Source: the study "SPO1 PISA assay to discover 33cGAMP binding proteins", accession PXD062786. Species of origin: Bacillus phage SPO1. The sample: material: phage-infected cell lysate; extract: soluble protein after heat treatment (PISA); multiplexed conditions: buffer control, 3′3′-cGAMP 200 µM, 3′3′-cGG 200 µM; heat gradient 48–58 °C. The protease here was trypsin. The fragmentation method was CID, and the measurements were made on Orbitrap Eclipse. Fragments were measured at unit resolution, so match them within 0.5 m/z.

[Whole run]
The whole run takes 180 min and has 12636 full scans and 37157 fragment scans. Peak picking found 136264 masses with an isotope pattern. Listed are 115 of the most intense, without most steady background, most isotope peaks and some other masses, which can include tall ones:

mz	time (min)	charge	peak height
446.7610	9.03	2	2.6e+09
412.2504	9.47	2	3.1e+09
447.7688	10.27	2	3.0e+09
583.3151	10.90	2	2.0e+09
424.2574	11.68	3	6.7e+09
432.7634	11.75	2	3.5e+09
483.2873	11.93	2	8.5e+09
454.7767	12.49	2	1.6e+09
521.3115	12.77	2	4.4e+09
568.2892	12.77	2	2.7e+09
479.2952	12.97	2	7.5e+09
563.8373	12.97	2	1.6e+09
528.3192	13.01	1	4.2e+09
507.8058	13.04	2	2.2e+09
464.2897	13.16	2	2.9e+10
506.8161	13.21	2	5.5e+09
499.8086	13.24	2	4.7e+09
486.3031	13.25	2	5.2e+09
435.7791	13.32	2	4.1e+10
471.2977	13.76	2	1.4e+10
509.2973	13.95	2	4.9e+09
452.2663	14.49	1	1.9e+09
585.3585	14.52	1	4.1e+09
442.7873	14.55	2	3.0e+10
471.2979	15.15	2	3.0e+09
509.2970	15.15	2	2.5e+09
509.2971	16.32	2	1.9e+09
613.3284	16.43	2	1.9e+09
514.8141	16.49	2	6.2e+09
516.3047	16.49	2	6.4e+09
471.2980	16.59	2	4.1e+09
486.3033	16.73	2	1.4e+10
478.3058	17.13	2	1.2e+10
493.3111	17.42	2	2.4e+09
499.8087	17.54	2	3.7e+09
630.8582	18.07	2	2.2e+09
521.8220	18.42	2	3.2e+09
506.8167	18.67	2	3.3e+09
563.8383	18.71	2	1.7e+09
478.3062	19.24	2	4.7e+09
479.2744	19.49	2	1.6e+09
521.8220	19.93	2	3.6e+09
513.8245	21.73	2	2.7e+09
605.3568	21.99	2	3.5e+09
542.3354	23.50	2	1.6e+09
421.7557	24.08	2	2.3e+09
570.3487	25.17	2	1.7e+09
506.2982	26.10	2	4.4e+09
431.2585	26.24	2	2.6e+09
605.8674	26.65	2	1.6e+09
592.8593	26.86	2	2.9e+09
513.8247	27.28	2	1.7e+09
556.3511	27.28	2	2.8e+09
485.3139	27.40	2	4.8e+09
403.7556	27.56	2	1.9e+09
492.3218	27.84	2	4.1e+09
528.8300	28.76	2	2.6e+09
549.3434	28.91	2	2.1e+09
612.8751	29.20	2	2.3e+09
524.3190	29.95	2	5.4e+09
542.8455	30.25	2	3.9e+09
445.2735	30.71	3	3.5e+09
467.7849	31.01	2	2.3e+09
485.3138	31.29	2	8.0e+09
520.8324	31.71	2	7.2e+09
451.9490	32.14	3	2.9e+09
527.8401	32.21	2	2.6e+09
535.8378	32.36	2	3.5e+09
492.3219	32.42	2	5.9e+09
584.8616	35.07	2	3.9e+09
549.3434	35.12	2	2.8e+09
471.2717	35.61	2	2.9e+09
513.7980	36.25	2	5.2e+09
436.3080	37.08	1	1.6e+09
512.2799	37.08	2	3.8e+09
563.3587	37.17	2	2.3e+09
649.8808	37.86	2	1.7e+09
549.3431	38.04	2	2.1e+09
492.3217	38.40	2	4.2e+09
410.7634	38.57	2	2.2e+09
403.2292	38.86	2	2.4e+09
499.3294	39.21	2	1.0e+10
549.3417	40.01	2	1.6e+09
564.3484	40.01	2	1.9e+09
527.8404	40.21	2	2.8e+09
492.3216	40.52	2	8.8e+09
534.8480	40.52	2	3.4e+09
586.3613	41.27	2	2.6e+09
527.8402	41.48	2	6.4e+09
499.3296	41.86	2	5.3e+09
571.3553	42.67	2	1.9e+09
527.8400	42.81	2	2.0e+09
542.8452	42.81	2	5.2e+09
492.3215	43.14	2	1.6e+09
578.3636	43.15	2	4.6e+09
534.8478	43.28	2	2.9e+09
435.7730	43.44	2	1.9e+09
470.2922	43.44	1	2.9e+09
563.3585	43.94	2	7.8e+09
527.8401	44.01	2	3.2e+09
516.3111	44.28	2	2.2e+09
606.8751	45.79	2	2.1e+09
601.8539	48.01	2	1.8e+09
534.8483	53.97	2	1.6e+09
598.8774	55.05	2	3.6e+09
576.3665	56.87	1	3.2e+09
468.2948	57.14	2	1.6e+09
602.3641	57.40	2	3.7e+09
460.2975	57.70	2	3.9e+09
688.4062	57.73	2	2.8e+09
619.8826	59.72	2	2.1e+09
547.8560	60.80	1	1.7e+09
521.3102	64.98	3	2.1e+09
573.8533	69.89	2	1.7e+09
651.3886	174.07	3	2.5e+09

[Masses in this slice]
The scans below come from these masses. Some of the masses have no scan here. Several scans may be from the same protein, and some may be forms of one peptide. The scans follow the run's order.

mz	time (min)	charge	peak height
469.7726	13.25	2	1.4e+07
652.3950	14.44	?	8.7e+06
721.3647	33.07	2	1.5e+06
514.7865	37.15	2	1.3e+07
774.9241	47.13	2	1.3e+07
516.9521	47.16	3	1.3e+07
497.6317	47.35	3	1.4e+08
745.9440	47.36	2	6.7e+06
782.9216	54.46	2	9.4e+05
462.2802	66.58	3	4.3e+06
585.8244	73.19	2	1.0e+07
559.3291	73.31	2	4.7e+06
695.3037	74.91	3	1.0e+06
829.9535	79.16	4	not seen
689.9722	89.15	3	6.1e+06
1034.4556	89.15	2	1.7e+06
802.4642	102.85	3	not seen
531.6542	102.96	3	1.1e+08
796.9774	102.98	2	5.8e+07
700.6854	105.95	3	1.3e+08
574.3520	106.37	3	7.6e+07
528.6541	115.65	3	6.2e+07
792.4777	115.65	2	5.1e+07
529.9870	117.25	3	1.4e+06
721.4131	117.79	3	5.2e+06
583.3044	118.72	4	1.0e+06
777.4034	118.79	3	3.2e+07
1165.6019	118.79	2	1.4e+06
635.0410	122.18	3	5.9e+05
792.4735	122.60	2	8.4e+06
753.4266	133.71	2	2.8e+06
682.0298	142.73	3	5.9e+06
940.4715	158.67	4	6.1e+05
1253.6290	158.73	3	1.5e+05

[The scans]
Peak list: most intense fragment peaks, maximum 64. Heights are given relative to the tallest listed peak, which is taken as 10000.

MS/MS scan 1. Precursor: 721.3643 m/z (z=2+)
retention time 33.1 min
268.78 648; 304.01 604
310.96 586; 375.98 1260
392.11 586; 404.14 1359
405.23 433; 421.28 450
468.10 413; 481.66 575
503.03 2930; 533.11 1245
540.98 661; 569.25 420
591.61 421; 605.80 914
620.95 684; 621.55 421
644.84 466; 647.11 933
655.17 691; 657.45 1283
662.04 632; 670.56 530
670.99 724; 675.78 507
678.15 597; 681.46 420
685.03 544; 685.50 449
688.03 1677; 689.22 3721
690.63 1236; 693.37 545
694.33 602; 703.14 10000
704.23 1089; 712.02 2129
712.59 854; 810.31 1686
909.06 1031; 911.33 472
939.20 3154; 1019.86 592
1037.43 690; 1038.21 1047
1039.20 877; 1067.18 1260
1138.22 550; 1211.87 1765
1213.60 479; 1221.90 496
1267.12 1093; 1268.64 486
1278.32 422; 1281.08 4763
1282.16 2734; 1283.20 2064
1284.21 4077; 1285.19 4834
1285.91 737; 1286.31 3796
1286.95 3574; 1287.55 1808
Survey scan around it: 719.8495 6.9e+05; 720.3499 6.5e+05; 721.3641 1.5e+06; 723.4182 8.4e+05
Putative IDs:
1. [TMTpro]-VENYEQAER (prob. 99%)
What each peak is: 304.01 [y(2)+], 503.03 [y(4)+], 909.06 [y(7)+], 1038.21 [y(8)+], 404.14 [b(1)+], 533.11 [b(2)+], 647.11 [b(3)+], 810.31 [b(4)+], 939.20 [b(5)+], 1067.18 [b(6)+], 1138.22 [b(7)+], 375.98 [a(1)+], 911.33 [a(5)+], 712.02 [precursor-H2O++], 405.23 [b(1)+ isotope], 1039.20 [y(8)+ isotope]

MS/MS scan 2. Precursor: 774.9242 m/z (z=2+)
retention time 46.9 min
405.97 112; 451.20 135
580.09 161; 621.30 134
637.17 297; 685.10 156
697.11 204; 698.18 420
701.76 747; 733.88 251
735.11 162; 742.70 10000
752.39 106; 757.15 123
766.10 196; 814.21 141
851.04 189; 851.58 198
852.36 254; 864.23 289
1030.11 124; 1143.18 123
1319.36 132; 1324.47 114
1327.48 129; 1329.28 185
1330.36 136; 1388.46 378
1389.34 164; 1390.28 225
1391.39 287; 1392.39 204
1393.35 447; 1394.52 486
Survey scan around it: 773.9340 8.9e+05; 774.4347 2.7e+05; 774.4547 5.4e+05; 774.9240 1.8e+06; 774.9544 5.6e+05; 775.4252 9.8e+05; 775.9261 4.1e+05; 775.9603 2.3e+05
Putative IDs:
1. [TMTpro]-TLSEESM[Oxidation]K[TMTpro] (prob. 90%)
What each peak is: 864.23 [b(5)+]

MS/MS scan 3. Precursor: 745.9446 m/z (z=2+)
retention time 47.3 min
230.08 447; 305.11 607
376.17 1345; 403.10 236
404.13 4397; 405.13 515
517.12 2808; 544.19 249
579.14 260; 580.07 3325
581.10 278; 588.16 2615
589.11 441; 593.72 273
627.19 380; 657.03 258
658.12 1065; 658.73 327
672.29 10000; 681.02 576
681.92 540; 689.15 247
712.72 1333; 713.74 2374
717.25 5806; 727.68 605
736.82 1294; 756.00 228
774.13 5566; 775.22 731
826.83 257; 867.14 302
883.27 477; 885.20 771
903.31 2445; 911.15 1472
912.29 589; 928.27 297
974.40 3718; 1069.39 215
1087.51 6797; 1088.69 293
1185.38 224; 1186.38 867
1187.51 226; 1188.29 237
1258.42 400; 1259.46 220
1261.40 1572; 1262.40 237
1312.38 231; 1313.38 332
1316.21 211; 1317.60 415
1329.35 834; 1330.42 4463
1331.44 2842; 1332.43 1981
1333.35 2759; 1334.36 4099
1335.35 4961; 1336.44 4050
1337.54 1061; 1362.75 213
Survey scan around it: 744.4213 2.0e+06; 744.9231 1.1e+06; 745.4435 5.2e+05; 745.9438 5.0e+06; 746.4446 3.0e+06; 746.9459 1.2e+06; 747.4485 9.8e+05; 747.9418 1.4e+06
Putative IDs:
1. [TMTpro]-VLAEGHK[TMTpro]E (prob. 99%)
What each peak is: 580.07 [y(2)+], 774.13 [y(4)+], 903.31 [y(5)+], 974.40 [y(6)+], 1087.51 [y(7)+], 544.19 [y(7)++], 404.13 [b(1)+], 517.12 [b(2)+], 588.16 [b(3)+], 911.15 [b(6)+], 672.29 [b(7)++], 885.20 [y(5)-H2O+], 1069.39 [y(7)-H2O+], 376.17 [a(1)+], 883.27 [a(6)+], 717.25 [y(3)+ or b(4)+], 736.82 [precursor-H2O++], 405.13 [b(1)+ isotope], 581.10 [y(2)+ isotope], 589.11 [b(3)+ isotope], 775.22 [y(4)+ isotope], 912.29 [b(6)+ isotope], 1088.69 [y(7)+ isotope]

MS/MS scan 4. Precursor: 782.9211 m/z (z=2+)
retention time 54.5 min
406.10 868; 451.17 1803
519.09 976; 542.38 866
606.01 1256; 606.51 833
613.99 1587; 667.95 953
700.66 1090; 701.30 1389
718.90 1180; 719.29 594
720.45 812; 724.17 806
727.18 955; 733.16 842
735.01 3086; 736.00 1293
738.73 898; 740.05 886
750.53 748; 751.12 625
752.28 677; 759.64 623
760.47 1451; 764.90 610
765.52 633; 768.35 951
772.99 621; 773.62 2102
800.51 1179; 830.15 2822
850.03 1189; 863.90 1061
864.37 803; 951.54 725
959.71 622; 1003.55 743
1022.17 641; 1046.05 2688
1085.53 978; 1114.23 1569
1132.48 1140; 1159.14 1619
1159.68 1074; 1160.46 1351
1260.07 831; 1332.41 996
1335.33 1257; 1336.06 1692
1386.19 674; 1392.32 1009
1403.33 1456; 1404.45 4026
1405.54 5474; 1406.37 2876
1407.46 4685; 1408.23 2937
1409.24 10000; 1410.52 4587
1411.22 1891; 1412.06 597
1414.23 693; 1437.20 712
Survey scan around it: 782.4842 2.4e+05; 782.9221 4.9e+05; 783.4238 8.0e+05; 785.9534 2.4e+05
Putative IDs:
1. [TMTpro]-TLSEESM[Dioxidation]K[TMTpro] (prob. 90%)
What each peak is: 451.17 [y(1)+], 613.99 [y(2)+], 701.30 [y(3)+], 830.15 [y(4)+], 1046.05 [y(6)+], 1159.14 [y(7)+], 406.10 [b(1)+], 519.09 [b(2)+], 606.01 [b(3)+], 735.01 [b(4)+], 1114.23 [b(7)+], 773.62 [precursor-H2O++], 736.00 [b(4)+ isotope]

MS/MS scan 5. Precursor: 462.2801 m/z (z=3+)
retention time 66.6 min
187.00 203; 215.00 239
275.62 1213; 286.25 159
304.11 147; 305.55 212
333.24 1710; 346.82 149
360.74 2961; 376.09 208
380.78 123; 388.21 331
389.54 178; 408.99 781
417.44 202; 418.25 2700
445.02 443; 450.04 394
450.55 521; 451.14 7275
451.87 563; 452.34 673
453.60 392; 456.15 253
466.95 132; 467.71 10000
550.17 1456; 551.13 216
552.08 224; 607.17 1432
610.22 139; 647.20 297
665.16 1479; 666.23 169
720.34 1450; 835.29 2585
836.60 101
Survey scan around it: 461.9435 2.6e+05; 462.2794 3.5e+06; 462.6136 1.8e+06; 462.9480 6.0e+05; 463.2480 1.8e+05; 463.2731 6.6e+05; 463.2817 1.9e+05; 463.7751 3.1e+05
Putative IDs:
1. [TMTpro]-ASSGIDVK[TMTpro] (prob. 99%)
What each peak is: 451.14 [y(1)+], 665.16 [y(3)+], 333.24 [y(3)++], 376.09 [b(1)+], 607.17 [b(4)+], 720.34 [b(5)+], 360.74 [b(5)++], 467.71 [b(7)++], 647.20 [y(3)-H2O+], 445.02 [b(2)-H2O+], 275.62 [y(2)++ or b(3)++], 418.25 [y(5)++ or b(6)++], 550.17 [b(3)+ or y(2)+], 835.29 [b(6)+ or y(5)+], 456.15 [precursor-H2O+++], 666.23 [y(3)+ isotope]

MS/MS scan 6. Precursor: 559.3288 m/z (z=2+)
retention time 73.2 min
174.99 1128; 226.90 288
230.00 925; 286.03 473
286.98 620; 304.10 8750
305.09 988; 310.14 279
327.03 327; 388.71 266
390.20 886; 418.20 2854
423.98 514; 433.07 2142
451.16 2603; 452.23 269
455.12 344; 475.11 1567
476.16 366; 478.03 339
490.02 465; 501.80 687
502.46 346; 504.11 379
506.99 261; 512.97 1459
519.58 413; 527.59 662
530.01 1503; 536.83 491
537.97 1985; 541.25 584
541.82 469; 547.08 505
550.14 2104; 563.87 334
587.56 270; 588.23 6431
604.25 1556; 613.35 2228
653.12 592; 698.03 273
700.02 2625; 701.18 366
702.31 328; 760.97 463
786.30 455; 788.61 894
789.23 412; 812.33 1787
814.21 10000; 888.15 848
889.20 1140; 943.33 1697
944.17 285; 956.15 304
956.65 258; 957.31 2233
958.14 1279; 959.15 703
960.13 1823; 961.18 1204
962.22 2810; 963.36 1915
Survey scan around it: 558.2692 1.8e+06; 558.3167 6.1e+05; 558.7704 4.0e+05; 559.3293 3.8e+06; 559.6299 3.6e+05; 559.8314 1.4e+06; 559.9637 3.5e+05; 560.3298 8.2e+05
Putative IDs:
1. [TMTpro]-IGIPEER (prob. 95%)
What each peak is: 174.99 [y(1)+], 304.10 [y(2)+], 433.07 [y(3)+], 530.01 [y(4)+], 700.02 [y(6)+], 418.20 [b(1)+], 475.11 [b(2)+], 588.23 [b(3)+], 814.21 [b(5)+], 943.33 [b(6)+], 286.03 [y(2)-H2O+], 286.98 [y(2)-NH3+], 512.97 [y(4)-NH3+], 390.20 [a(1)+], 786.30 [a(5)+], 550.14 [precursor-H2O++], 476.16 [b(2)+ isotope], 701.18 [y(6)+ isotope], 944.17 [b(6)+ isotope]

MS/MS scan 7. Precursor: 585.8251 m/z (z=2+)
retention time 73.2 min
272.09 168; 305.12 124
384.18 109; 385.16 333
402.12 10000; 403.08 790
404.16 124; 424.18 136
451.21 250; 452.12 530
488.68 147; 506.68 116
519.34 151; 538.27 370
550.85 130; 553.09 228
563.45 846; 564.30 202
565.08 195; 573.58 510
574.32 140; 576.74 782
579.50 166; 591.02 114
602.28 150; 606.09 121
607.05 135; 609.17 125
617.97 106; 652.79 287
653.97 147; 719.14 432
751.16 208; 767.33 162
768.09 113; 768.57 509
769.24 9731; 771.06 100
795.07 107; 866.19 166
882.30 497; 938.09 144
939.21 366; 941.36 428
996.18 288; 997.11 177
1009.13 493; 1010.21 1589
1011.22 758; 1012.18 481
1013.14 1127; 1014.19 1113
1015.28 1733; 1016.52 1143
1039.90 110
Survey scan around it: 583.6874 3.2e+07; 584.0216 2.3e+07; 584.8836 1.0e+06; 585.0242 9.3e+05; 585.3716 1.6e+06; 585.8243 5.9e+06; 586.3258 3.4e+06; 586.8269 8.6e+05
Putative IDs:
1. [TMTpro]-FTTDIGGR (prob. 99%)
What each peak is: 402.12 [y(4)+], 719.14 [y(7)+], 452.12 [b(1)+], 553.09 [b(2)+], 769.24 [b(4)+], 882.30 [b(5)+], 939.21 [b(6)+], 751.16 [b(4)-H2O+], 576.74 [precursor-H2O++], 403.08 [y(4)+ isotope]

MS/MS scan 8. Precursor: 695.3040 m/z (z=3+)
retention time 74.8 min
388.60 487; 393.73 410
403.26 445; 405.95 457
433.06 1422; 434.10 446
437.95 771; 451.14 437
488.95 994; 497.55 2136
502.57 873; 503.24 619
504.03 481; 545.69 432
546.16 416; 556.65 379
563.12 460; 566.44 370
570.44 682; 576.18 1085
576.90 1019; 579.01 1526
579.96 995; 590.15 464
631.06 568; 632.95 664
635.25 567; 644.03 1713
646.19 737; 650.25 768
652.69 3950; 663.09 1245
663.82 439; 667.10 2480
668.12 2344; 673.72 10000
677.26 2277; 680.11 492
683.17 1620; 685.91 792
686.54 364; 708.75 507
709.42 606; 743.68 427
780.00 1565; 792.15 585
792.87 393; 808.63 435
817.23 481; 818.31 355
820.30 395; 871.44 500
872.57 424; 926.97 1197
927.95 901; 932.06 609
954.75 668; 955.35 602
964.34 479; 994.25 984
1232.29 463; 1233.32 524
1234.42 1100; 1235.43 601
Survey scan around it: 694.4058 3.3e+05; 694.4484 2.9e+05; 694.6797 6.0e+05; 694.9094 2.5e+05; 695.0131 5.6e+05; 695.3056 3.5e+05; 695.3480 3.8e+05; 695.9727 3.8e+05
Putative IDs:
1. [TMTpro]-SGNDNWYM[Dioxidation]LSM[Oxidation]EER (prob. 30%)
2. [TMTpro]-SGNDNW[Dioxidation]YMLSM[Oxidation]EER (prob. 10%)
The fragments leave the site open.
What each peak is under the best match: 433.06 [y(3)+], 667.10 [y(5)+], 780.00 [y(6)+], 792.15 [b(5)+], 652.69 [b(8)++], 955.35 [b(13)++], 546.16 [b(3)-NH3+], 434.10 [y(3)+ isotope]

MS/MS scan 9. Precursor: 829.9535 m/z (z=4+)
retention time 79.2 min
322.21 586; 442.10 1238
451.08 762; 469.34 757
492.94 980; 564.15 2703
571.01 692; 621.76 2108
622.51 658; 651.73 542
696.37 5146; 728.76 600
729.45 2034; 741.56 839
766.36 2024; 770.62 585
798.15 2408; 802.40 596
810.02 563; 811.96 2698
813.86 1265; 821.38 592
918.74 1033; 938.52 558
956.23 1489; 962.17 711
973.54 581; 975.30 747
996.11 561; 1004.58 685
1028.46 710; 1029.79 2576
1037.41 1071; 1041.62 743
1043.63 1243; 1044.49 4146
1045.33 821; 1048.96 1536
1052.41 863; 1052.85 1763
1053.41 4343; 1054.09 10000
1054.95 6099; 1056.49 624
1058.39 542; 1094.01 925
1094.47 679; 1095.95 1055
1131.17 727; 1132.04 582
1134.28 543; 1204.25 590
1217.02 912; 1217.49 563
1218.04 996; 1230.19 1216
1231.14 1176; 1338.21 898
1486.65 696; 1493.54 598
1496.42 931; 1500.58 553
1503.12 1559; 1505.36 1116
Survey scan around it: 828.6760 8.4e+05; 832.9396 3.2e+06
Putative IDs:
1. [TMTpro]-STASTSYEVPK[TMTpro]AEDDEDK[TMTpro]K[TMTpro] (prob. 98%)
What each peak is: 1486.65 [y(7)+], 1044.49 [y(10)++], 696.37 [y(10)+++], 1094.01 [y(11)++], 729.45 [y(11)+++], 918.74 [y(16)+++], 564.15 [b(3)+], 1095.95 [b(15)++], 1218.04 [b(17)++], 956.23 [b(18)+++]

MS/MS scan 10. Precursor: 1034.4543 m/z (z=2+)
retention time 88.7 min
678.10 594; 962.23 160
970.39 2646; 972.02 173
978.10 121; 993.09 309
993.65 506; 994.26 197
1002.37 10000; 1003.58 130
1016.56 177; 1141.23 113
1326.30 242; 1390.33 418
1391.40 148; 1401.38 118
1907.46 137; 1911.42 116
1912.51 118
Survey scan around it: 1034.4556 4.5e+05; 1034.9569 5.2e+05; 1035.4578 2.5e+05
Putative IDs:
1. [TMTpro]-SGNDNWYM[Oxidation]LSM[Oxidation]EER (prob. 90%)
What each peak is: 1390.33 [y(10)+], 678.10 [b(4)+], 1141.23 [b(7)+], 1401.38 [b(9)+], 1391.40 [y(10)+ isotope]

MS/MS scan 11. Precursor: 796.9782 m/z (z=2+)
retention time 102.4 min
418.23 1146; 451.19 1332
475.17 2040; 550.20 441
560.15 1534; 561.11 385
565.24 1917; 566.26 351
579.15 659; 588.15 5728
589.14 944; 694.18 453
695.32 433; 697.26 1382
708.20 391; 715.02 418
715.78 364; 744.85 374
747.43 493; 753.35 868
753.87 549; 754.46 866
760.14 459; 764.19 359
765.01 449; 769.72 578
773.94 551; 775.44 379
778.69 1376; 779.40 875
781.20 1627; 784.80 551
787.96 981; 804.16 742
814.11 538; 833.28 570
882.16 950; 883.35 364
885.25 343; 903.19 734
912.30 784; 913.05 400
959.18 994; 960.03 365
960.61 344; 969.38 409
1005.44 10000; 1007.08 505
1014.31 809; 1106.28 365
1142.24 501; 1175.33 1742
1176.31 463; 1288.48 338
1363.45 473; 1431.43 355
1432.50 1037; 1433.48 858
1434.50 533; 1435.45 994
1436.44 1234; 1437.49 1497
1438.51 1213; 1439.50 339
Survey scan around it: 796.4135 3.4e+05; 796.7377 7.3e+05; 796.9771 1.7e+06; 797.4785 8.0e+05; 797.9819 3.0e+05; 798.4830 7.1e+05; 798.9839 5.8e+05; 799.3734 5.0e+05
Putative IDs:
1. [TMTpro]-LGIPEAEQK[TMTpro] (prob. 99%)
What each peak is: 451.19 [y(1)+], 579.15 [y(2)+], 708.20 [y(3)+], 779.40 [y(4)+], 1005.44 [y(6)+], 1175.33 [y(8)+], 418.23 [b(1)+], 475.17 [b(2)+], 885.25 [b(6)+], 1014.31 [b(7)+], 560.15 [a(3)+ or y(7)++], 588.15 [b(3)+ or y(8)++], 787.96 [precursor-H2O++], 1176.31 [y(8)+ isotope]

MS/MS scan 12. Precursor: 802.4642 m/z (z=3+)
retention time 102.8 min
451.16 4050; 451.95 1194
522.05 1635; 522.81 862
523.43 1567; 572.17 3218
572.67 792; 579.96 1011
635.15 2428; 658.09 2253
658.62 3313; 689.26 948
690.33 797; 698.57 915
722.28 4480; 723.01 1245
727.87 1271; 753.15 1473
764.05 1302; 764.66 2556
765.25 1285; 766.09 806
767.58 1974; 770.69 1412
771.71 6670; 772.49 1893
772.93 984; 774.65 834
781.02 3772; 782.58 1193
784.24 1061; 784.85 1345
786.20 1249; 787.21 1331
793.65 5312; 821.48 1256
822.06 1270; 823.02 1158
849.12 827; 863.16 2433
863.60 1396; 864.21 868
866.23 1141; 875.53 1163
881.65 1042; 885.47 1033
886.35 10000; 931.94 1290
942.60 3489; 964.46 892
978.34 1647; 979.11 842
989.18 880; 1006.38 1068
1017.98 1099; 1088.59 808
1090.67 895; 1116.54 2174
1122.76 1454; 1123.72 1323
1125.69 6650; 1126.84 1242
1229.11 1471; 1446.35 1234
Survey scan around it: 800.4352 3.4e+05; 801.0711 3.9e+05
Putative IDs:
1. [TMTpro]-K[TMTpro]YQDGDQVVEIAK[TMTpro] (prob. 99%)
What each peak is: 451.16 [y(1)+], 522.05 [y(2)+], 635.15 [y(3)+], 863.16 [y(5)+], 1090.67 [y(7)+], 689.26 [y(10)++], 753.15 [y(11)++], 572.17 [b(4)++], 658.62 [b(6)++], 722.28 [b(7)++], 771.71 [b(8)++], 821.48 [b(9)++], 886.35 [b(10)++], 942.60 [b(11)++], 978.34 [b(12)++]

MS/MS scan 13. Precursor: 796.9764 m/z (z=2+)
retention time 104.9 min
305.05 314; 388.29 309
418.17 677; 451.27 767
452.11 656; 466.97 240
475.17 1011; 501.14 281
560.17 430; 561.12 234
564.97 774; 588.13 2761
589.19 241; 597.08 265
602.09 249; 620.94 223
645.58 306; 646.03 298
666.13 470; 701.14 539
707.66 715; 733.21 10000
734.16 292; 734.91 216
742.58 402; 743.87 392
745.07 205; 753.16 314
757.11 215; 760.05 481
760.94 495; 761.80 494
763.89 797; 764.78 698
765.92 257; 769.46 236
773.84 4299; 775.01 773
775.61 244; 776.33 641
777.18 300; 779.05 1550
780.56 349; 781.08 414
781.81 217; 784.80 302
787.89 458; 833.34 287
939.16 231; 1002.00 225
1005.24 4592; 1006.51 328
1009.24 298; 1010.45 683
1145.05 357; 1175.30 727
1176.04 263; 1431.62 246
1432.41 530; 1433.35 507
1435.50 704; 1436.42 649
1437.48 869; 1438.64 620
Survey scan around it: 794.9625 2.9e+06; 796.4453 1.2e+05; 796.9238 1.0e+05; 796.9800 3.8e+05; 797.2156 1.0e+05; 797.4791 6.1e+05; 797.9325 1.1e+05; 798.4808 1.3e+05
The same precursor as scan 11, but 2 min later. Shared peaks include that scan's b(1)+, b(2)+, y(1)+, y(4)+, y(6)+ and y(8)+.
Putative IDs:
1. [TMTpro]-LGIPEAEQK[TMTpro] (prob. 90%)
What each peak is: 451.27 [y(1)+], 779.05 [y(4)+], 1005.24 [y(6)+], 1175.30 [y(8)+], 418.17 [b(1)+], 475.17 [b(2)+], 588.13 [b(3)+], 560.17 [a(3)+], 589.19 [b(3)+ isotope]

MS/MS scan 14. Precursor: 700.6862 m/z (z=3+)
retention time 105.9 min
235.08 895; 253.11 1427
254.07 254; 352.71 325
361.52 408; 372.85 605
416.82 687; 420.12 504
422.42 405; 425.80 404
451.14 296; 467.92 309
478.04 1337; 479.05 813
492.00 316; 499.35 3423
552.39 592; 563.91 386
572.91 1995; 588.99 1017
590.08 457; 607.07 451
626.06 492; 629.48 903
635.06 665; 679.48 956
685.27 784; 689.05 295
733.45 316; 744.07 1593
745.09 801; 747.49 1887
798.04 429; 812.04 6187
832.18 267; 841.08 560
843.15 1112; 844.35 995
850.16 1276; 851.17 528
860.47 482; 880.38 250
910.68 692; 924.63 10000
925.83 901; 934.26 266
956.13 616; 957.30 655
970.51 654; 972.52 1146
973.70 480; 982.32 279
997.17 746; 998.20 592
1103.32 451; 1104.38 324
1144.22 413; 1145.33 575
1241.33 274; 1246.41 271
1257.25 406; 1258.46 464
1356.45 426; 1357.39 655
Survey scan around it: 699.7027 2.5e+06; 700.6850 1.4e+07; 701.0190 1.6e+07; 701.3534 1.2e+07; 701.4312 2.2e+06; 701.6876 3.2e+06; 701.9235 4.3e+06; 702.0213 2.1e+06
Putative IDs:
1. [TMTpro]-DTGGSQFFIVHEPQPH (prob. 99%)
What each peak is: 478.04 [y(4)+], 607.07 [y(5)+], 744.07 [y(6)+], 843.15 [y(7)+], 1103.32 [y(9)+], 420.12 [b(1)+], 635.06 [b(4)+], 850.16 [b(6)+], 997.17 [b(7)+], 499.35 [b(7)++], 1144.22 [b(8)+], 572.91 [b(8)++], 629.48 [b(9)++], 1356.45 [b(10)+], 747.49 [b(11)++], 812.04 [b(12)++], 924.63 [b(14)++], 972.52 [b(15)++], 588.99 [y(5)-H2O+], 745.09 [y(6)+ isotope], 998.20 [b(7)+ isotope], 1104.38 [y(9)+ isotope]

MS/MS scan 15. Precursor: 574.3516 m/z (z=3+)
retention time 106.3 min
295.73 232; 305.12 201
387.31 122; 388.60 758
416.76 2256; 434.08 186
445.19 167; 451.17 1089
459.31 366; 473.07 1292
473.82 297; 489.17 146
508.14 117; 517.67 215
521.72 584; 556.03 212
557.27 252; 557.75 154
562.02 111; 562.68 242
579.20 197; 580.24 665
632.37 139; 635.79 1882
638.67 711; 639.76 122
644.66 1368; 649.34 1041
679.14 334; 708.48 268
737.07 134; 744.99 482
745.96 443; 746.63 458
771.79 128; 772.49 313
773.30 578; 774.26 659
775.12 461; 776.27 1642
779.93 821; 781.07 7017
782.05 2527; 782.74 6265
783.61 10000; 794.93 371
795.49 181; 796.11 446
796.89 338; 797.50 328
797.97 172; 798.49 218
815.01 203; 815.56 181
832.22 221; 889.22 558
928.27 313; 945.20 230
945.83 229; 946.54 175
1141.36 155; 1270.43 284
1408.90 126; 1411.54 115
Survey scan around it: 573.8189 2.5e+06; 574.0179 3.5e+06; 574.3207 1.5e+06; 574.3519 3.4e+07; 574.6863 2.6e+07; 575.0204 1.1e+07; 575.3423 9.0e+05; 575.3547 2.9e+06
Putative IDs:
1. [TMTpro]-ERLELPVEK[TMTpro] (prob. 99%)
What each peak is: 451.17 [y(1)+], 580.24 [y(2)+], 679.14 [y(3)+], 776.27 [y(4)+], 388.60 [y(4)++], 889.22 [y(5)+], 644.66 [y(8)++], 295.73 [b(2)++], 832.22 [b(4)+], 416.76 [b(4)++], 473.07 [b(5)++], 521.72 [b(6)++], 635.79 [b(8)++], 557.27 [y(7)-H2O++]

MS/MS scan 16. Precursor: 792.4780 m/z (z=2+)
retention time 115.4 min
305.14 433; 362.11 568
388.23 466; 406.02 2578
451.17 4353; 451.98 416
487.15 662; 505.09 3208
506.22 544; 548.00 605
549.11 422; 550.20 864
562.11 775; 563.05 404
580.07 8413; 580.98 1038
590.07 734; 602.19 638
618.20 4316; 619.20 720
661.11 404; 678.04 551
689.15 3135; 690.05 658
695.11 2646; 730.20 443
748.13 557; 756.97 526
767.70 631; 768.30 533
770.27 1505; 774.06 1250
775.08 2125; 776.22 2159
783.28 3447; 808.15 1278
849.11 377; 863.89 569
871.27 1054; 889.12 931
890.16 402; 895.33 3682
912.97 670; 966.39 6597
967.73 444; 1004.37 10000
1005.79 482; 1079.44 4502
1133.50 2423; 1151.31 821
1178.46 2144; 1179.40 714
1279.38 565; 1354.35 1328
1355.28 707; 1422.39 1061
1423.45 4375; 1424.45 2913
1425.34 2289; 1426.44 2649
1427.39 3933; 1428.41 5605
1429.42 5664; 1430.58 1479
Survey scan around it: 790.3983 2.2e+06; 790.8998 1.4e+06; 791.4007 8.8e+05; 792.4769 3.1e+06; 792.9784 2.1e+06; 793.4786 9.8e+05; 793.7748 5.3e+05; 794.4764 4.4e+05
Putative IDs:
1. [TMTpro]-TVIASLDEK[TMTpro] (prob. 99%)
What each peak is: 451.17 [y(1)+], 580.07 [y(2)+], 695.11 [y(3)+], 808.15 [y(4)+], 895.33 [y(5)+], 966.39 [y(6)+], 1079.44 [y(7)+], 1178.46 [y(8)+], 406.02 [b(1)+], 505.09 [b(2)+], 618.20 [b(3)+], 689.15 [b(4)+], 776.22 [b(5)+], 1004.37 [b(7)+], 1133.50 [b(8)+], 562.11 [y(2)-H2O+], 487.15 [b(2)-H2O+], 871.27 [b(6)-H2O+], 783.28 [precursor-H2O++], 451.98 [y(1)+ isotope], 506.22 [b(2)+ isotope], 580.98 [y(2)+ isotope], 619.20 [b(3)+ isotope], 690.05 [b(4)+ isotope], 1179.40 [y(8)+ isotope]

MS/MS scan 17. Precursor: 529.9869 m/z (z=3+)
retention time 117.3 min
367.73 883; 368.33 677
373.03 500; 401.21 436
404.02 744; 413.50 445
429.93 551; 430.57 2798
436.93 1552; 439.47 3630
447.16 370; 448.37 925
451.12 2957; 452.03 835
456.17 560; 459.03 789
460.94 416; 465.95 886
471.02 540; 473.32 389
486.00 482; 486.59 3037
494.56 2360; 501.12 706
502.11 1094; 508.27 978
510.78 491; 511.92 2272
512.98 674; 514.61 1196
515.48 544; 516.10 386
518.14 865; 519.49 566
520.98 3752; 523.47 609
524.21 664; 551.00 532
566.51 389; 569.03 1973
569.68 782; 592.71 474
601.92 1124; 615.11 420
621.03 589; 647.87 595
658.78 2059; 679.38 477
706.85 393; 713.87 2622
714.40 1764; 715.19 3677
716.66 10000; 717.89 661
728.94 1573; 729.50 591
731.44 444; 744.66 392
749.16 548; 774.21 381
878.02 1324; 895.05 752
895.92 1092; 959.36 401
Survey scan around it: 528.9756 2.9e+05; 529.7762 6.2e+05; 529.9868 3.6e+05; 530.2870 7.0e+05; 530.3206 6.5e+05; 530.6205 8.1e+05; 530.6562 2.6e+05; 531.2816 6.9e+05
Putative IDs: none found

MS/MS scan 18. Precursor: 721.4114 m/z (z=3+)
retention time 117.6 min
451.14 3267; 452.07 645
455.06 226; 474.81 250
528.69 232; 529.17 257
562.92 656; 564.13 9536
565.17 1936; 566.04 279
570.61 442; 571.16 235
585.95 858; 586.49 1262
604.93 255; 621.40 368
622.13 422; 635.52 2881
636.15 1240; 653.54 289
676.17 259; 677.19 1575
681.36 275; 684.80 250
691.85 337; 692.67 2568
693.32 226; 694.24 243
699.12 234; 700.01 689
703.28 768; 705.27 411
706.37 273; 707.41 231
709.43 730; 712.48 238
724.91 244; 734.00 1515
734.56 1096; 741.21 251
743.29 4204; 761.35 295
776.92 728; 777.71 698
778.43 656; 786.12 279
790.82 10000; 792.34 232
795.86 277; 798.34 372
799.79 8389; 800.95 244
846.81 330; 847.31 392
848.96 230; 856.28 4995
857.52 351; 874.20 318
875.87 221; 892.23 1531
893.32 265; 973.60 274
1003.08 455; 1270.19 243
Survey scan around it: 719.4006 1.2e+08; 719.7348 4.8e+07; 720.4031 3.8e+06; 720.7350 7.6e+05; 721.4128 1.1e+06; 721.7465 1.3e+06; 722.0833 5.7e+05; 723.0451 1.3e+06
Putative IDs:
1. [TMTpro]-AEHVSVEDVNTIIK[TMTpro] (prob. 98%)
What each peak is: 451.14 [y(1)+], 564.13 [y(2)+], 677.19 [y(3)+], 778.43 [y(4)+], 892.23 [y(5)+], 741.21 [b(4)+], 528.69 [b(7)++], 586.49 [b(8)++], 635.52 [b(9)++], 692.67 [b(10)++], 743.29 [b(11)++], 799.79 [b(12)++], 856.28 [b(13)++], 734.00 [b(11)-H2O++], 790.82 [b(12)-H2O++], 452.07 [y(1)+ isotope], 565.17 [y(2)+ isotope], 893.32 [y(5)+ isotope]

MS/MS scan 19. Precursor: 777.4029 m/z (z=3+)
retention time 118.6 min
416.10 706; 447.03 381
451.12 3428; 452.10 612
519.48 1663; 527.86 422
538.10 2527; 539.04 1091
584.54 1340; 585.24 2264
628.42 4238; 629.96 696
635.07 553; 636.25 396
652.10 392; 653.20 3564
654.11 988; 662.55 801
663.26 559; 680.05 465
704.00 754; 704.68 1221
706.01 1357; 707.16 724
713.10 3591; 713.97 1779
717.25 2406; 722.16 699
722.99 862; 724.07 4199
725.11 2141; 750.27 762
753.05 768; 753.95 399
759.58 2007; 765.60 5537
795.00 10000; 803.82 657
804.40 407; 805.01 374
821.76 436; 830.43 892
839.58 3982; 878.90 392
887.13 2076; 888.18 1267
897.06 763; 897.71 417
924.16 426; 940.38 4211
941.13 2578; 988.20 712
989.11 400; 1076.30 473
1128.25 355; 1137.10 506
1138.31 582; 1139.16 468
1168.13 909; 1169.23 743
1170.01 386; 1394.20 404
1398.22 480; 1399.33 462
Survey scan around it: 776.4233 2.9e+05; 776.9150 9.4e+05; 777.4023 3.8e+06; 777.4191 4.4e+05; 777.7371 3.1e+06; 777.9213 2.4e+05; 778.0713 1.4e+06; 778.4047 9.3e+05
Putative IDs:
1. [TMTpro]-DGYLSASGLSSTYADSK[TMTpro] (prob. 99%)
What each peak is: 451.12 [y(1)+], 538.10 [y(2)+], 653.20 [y(3)+], 724.07 [y(4)+], 887.13 [y(5)+], 988.20 [y(6)+], 753.05 [b(4)+], 1168.13 [b(9)+], 585.24 [b(9)++], 628.42 [b(10)++], 722.16 [b(12)++], 803.82 [b(13)++], 839.58 [b(14)++], 940.38 [b(16)++], 635.07 [y(3)-H2O+], 706.01 [y(4)-H2O+], 662.55 [b(11)-H2O++], 713.10 [b(12)-H2O++], 795.00 [b(13)-H2O++], 830.43 [b(14)-H2O++], 519.48 [b(8)-H2O++ or b(8)-NH3++], 452.10 [y(1)+ isotope], 539.04 [y(2)+ isotope], 654.11 [y(3)+ isotope], 725.11 [y(4)+ isotope], 753.95 [b(4)+ isotope], 888.18 [y(5)+ isotope], 989.11 [y(6)+ isotope], 1169.23 [b(9)+ isotope]

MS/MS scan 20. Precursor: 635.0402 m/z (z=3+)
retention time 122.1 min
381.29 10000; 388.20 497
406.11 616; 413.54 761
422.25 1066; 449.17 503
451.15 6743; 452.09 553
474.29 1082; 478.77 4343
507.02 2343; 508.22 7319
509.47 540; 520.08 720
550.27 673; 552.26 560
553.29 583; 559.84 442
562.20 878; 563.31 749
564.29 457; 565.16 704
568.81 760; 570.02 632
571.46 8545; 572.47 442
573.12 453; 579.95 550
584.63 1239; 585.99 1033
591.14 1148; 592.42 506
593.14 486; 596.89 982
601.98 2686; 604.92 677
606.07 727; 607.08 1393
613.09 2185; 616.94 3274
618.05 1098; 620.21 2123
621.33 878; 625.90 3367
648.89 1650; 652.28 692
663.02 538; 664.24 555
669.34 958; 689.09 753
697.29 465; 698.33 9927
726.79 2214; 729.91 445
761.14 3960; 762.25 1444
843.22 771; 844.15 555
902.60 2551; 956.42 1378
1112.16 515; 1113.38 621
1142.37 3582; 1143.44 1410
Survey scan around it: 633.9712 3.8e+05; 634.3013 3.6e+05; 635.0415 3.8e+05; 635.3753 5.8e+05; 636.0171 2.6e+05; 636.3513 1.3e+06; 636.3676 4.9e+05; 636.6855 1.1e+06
Putative IDs:
1. [TMTpro]-N[Deamidated]NPVLIGEPGVGK[TMTpro] (prob. 55%)
2. [TMTpro]-NN[Deamidated]PVLIGEPGVGK[TMTpro] (prob. 40%)
The fragments leave the site open.
What each peak is under the best match: 451.15 [y(1)+], 508.22 [y(2)+], 607.08 [y(3)+], 664.24 [y(4)+], 761.14 [y(5)+], 381.29 [y(5)++], 474.29 [y(7)++], 843.22 [b(5)+], 422.25 [b(5)++], 956.42 [b(6)+], 478.77 [b(6)++], 507.02 [b(7)++], 1142.37 [b(8)+], 571.46 [b(8)++], 620.21 [b(9)++], 648.89 [b(10)++], 698.33 [b(11)++], 726.79 [b(12)++], 613.09 [b(3)-H2O+], 452.09 [y(1)+ isotope], 762.25 [y(5)+ isotope], 1143.44 [b(8)+ isotope]

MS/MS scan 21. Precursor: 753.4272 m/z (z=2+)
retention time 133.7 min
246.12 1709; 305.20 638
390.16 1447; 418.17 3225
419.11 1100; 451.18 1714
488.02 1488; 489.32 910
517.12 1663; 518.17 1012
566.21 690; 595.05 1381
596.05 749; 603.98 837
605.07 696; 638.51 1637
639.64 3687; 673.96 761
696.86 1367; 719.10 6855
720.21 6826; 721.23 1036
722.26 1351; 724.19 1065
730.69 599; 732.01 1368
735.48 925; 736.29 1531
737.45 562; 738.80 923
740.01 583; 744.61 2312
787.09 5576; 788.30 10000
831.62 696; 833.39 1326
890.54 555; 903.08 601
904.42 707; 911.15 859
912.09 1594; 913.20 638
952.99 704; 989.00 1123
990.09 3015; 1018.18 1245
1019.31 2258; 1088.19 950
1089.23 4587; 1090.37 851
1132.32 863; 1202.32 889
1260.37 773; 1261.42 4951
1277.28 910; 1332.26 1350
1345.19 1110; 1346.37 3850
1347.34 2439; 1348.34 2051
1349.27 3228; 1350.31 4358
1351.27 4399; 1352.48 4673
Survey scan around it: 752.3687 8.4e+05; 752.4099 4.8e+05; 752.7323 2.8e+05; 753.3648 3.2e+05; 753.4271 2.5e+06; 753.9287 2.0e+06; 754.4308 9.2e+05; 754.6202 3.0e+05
Putative IDs:
1. [TMTpro]-LVSDIGELEAR (prob. 98%)
What each peak is: 246.12 [y(2)+], 488.02 [y(4)+], 673.96 [y(6)+], 787.09 [y(7)+], 1088.19 [y(10)+], 418.17 [b(1)+], 517.12 [b(2)+], 603.98 [b(3)+], 719.10 [b(4)+], 1018.18 [b(7)+], 1260.37 [b(9)+], 390.16 [a(1)+], 489.32 [a(2)+], 419.11 [b(1)+ isotope]

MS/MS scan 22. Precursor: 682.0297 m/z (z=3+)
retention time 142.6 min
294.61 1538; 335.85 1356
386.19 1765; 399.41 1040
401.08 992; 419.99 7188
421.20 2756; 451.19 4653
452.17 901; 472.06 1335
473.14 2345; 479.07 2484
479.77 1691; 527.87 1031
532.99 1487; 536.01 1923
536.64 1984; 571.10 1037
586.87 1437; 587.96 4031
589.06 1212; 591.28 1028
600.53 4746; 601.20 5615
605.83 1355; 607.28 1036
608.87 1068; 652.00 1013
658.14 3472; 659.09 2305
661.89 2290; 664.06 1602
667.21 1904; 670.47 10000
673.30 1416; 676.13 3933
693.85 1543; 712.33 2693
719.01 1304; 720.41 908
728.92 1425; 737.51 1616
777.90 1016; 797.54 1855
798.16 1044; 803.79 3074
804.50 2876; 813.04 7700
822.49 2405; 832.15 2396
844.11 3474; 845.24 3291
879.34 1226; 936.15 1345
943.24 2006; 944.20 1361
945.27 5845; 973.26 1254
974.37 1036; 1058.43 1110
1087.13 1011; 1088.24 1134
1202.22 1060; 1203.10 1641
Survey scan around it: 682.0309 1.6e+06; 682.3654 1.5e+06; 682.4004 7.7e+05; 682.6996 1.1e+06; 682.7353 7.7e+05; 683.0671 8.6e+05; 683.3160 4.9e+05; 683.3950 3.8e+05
Putative IDs:
1. [TMTpro]-DLHTADNEWSVALLR (prob. 99%)
What each peak is: 401.08 [y(3)+], 472.06 [y(4)+], 571.10 [y(5)+], 658.14 [y(6)+], 844.11 [y(7)+], 973.26 [y(8)+], 1202.22 [y(10)+], 813.04 [y(14)++], 419.99 [b(1)+], 532.99 [b(2)+], 386.19 [b(4)++], 479.07 [b(6)++], 600.53 [b(8)++], 693.85 [b(9)++], 737.51 [b(10)++], 822.49 [b(12)++], 777.90 [b(11)-H2O++], 676.13 [precursor-H2O+++]

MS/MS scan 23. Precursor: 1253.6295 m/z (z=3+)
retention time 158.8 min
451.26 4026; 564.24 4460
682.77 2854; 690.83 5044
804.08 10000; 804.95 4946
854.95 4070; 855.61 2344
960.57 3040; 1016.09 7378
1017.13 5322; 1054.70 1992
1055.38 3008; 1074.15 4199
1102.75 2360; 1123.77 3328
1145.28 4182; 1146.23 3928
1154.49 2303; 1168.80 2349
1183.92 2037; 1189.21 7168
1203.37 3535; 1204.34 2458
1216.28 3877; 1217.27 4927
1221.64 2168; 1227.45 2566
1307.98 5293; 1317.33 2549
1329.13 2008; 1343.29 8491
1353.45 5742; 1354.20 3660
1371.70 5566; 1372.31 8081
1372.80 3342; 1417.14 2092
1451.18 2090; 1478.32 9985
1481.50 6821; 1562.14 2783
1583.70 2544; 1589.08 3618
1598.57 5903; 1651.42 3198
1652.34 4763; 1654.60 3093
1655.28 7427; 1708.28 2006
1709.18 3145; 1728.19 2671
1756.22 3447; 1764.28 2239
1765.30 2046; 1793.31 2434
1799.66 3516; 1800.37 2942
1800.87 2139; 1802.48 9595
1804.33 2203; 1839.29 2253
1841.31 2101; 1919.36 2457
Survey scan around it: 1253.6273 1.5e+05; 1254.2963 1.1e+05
Putative IDs:
1. [TMTpro]-EQELPDSNFSTVTSPNPEEHAAFEYAIK[TMTpro] (prob. 99%)
What each peak is: 564.24 [y(2)+], 1145.28 [y(7)+], 1216.28 [y(8)+], 1353.45 [y(9)+], 960.57 [y(14)++], 1054.70 [y(16)++], 1154.49 [y(18)++], 1372.31 [y(22)++], 1478.32 [y(24)++], 804.08 [b(4)+], 1016.09 [b(6)+], 1217.27 [b(8)+], 682.77 [b(9)++], 1651.42 [b(12)+], 1203.37 [b(19)++], 1307.98 [b(21)++], 1343.29 [b(22)++], 1481.50 [b(24)++], 1654.60 [b(27)++], 1589.08 [b(26)-H2O++], 451.26 [y(1)+ or b(5)++], 1074.15 [y(6)+ or b(17)++], 804.95 [b(4)+ isotope], 1017.13 [b(6)+ isotope]

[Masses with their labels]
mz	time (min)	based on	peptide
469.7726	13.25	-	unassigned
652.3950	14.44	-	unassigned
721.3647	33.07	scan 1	[TMTpro]-VENYEQAER
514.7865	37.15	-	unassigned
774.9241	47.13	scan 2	[TMTpro]-TLSEESM[Oxidation]K[TMTpro]
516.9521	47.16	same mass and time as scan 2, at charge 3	[TMTpro]-TLSEESM[Oxidation]K[TMTpro]
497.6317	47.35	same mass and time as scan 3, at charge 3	[TMTpro]-VLAEGHK[TMTpro]E
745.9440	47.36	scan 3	[TMTpro]-VLAEGHK[TMTpro]E
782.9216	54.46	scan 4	[TMTpro]-TLSEESM[Dioxidation]K[TMTpro]
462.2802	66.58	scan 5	[TMTpro]-ASSGIDVK[TMTpro]
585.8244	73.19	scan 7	[TMTpro]-FTTDIGGR
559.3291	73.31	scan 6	[TMTpro]-IGIPEER
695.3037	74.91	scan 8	[TMTpro]-SGNDNWYM[Dioxidation]LSM[Oxidation]EER (only a guess)
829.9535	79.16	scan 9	[TMTpro]-STASTSYEVPK[TMTpro]AEDDEDK[TMTpro]K[TMTpro]
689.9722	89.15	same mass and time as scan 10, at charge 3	[TMTpro]-SGNDNWYM[Oxidation]LSM[Oxidation]EER
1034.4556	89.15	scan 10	[TMTpro]-SGNDNWYM[Oxidation]LSM[Oxidation]EER
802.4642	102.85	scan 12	[TMTpro]-K[TMTpro]YQDGDQVVEIAK[TMTpro]
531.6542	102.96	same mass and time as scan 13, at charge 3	[TMTpro]-LGIPEAEQK[TMTpro]
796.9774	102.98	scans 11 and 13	[TMTpro]-LGIPEAEQK[TMTpro]
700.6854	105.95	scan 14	[TMTpro]-DTGGSQFFIVHEPQPH
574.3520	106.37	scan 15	[TMTpro]-ERLELPVEK[TMTpro]
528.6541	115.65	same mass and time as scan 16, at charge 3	[TMTpro]-TVIASLDEK[TMTpro]
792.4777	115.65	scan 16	[TMTpro]-TVIASLDEK[TMTpro]
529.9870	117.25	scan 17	unassigned
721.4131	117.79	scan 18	[TMTpro]-AEHVSVEDVNTIIK[TMTpro]
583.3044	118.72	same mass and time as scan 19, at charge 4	[TMTpro]-DGYLSASGLSSTYADSK[TMTpro]
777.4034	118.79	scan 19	[TMTpro]-DGYLSASGLSSTYADSK[TMTpro]
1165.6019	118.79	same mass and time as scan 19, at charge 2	[TMTpro]-DGYLSASGLSSTYADSK[TMTpro]
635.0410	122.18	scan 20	[TMTpro]-N[Deamidated]NPVLIGEPGVGK[TMTpro] (site uncertain)
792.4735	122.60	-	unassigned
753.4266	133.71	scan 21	[TMTpro]-LVSDIGELEAR
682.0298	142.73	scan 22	[TMTpro]-DLHTADNEWSVALLR
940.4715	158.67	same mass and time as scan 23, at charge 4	[TMTpro]-EQELPDSNFSTVTSPNPEEHAAFEYAIK[TMTpro]
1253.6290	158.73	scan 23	[TMTpro]-EQELPDSNFSTVTSPNPEEHAAFEYAIK[TMTpro]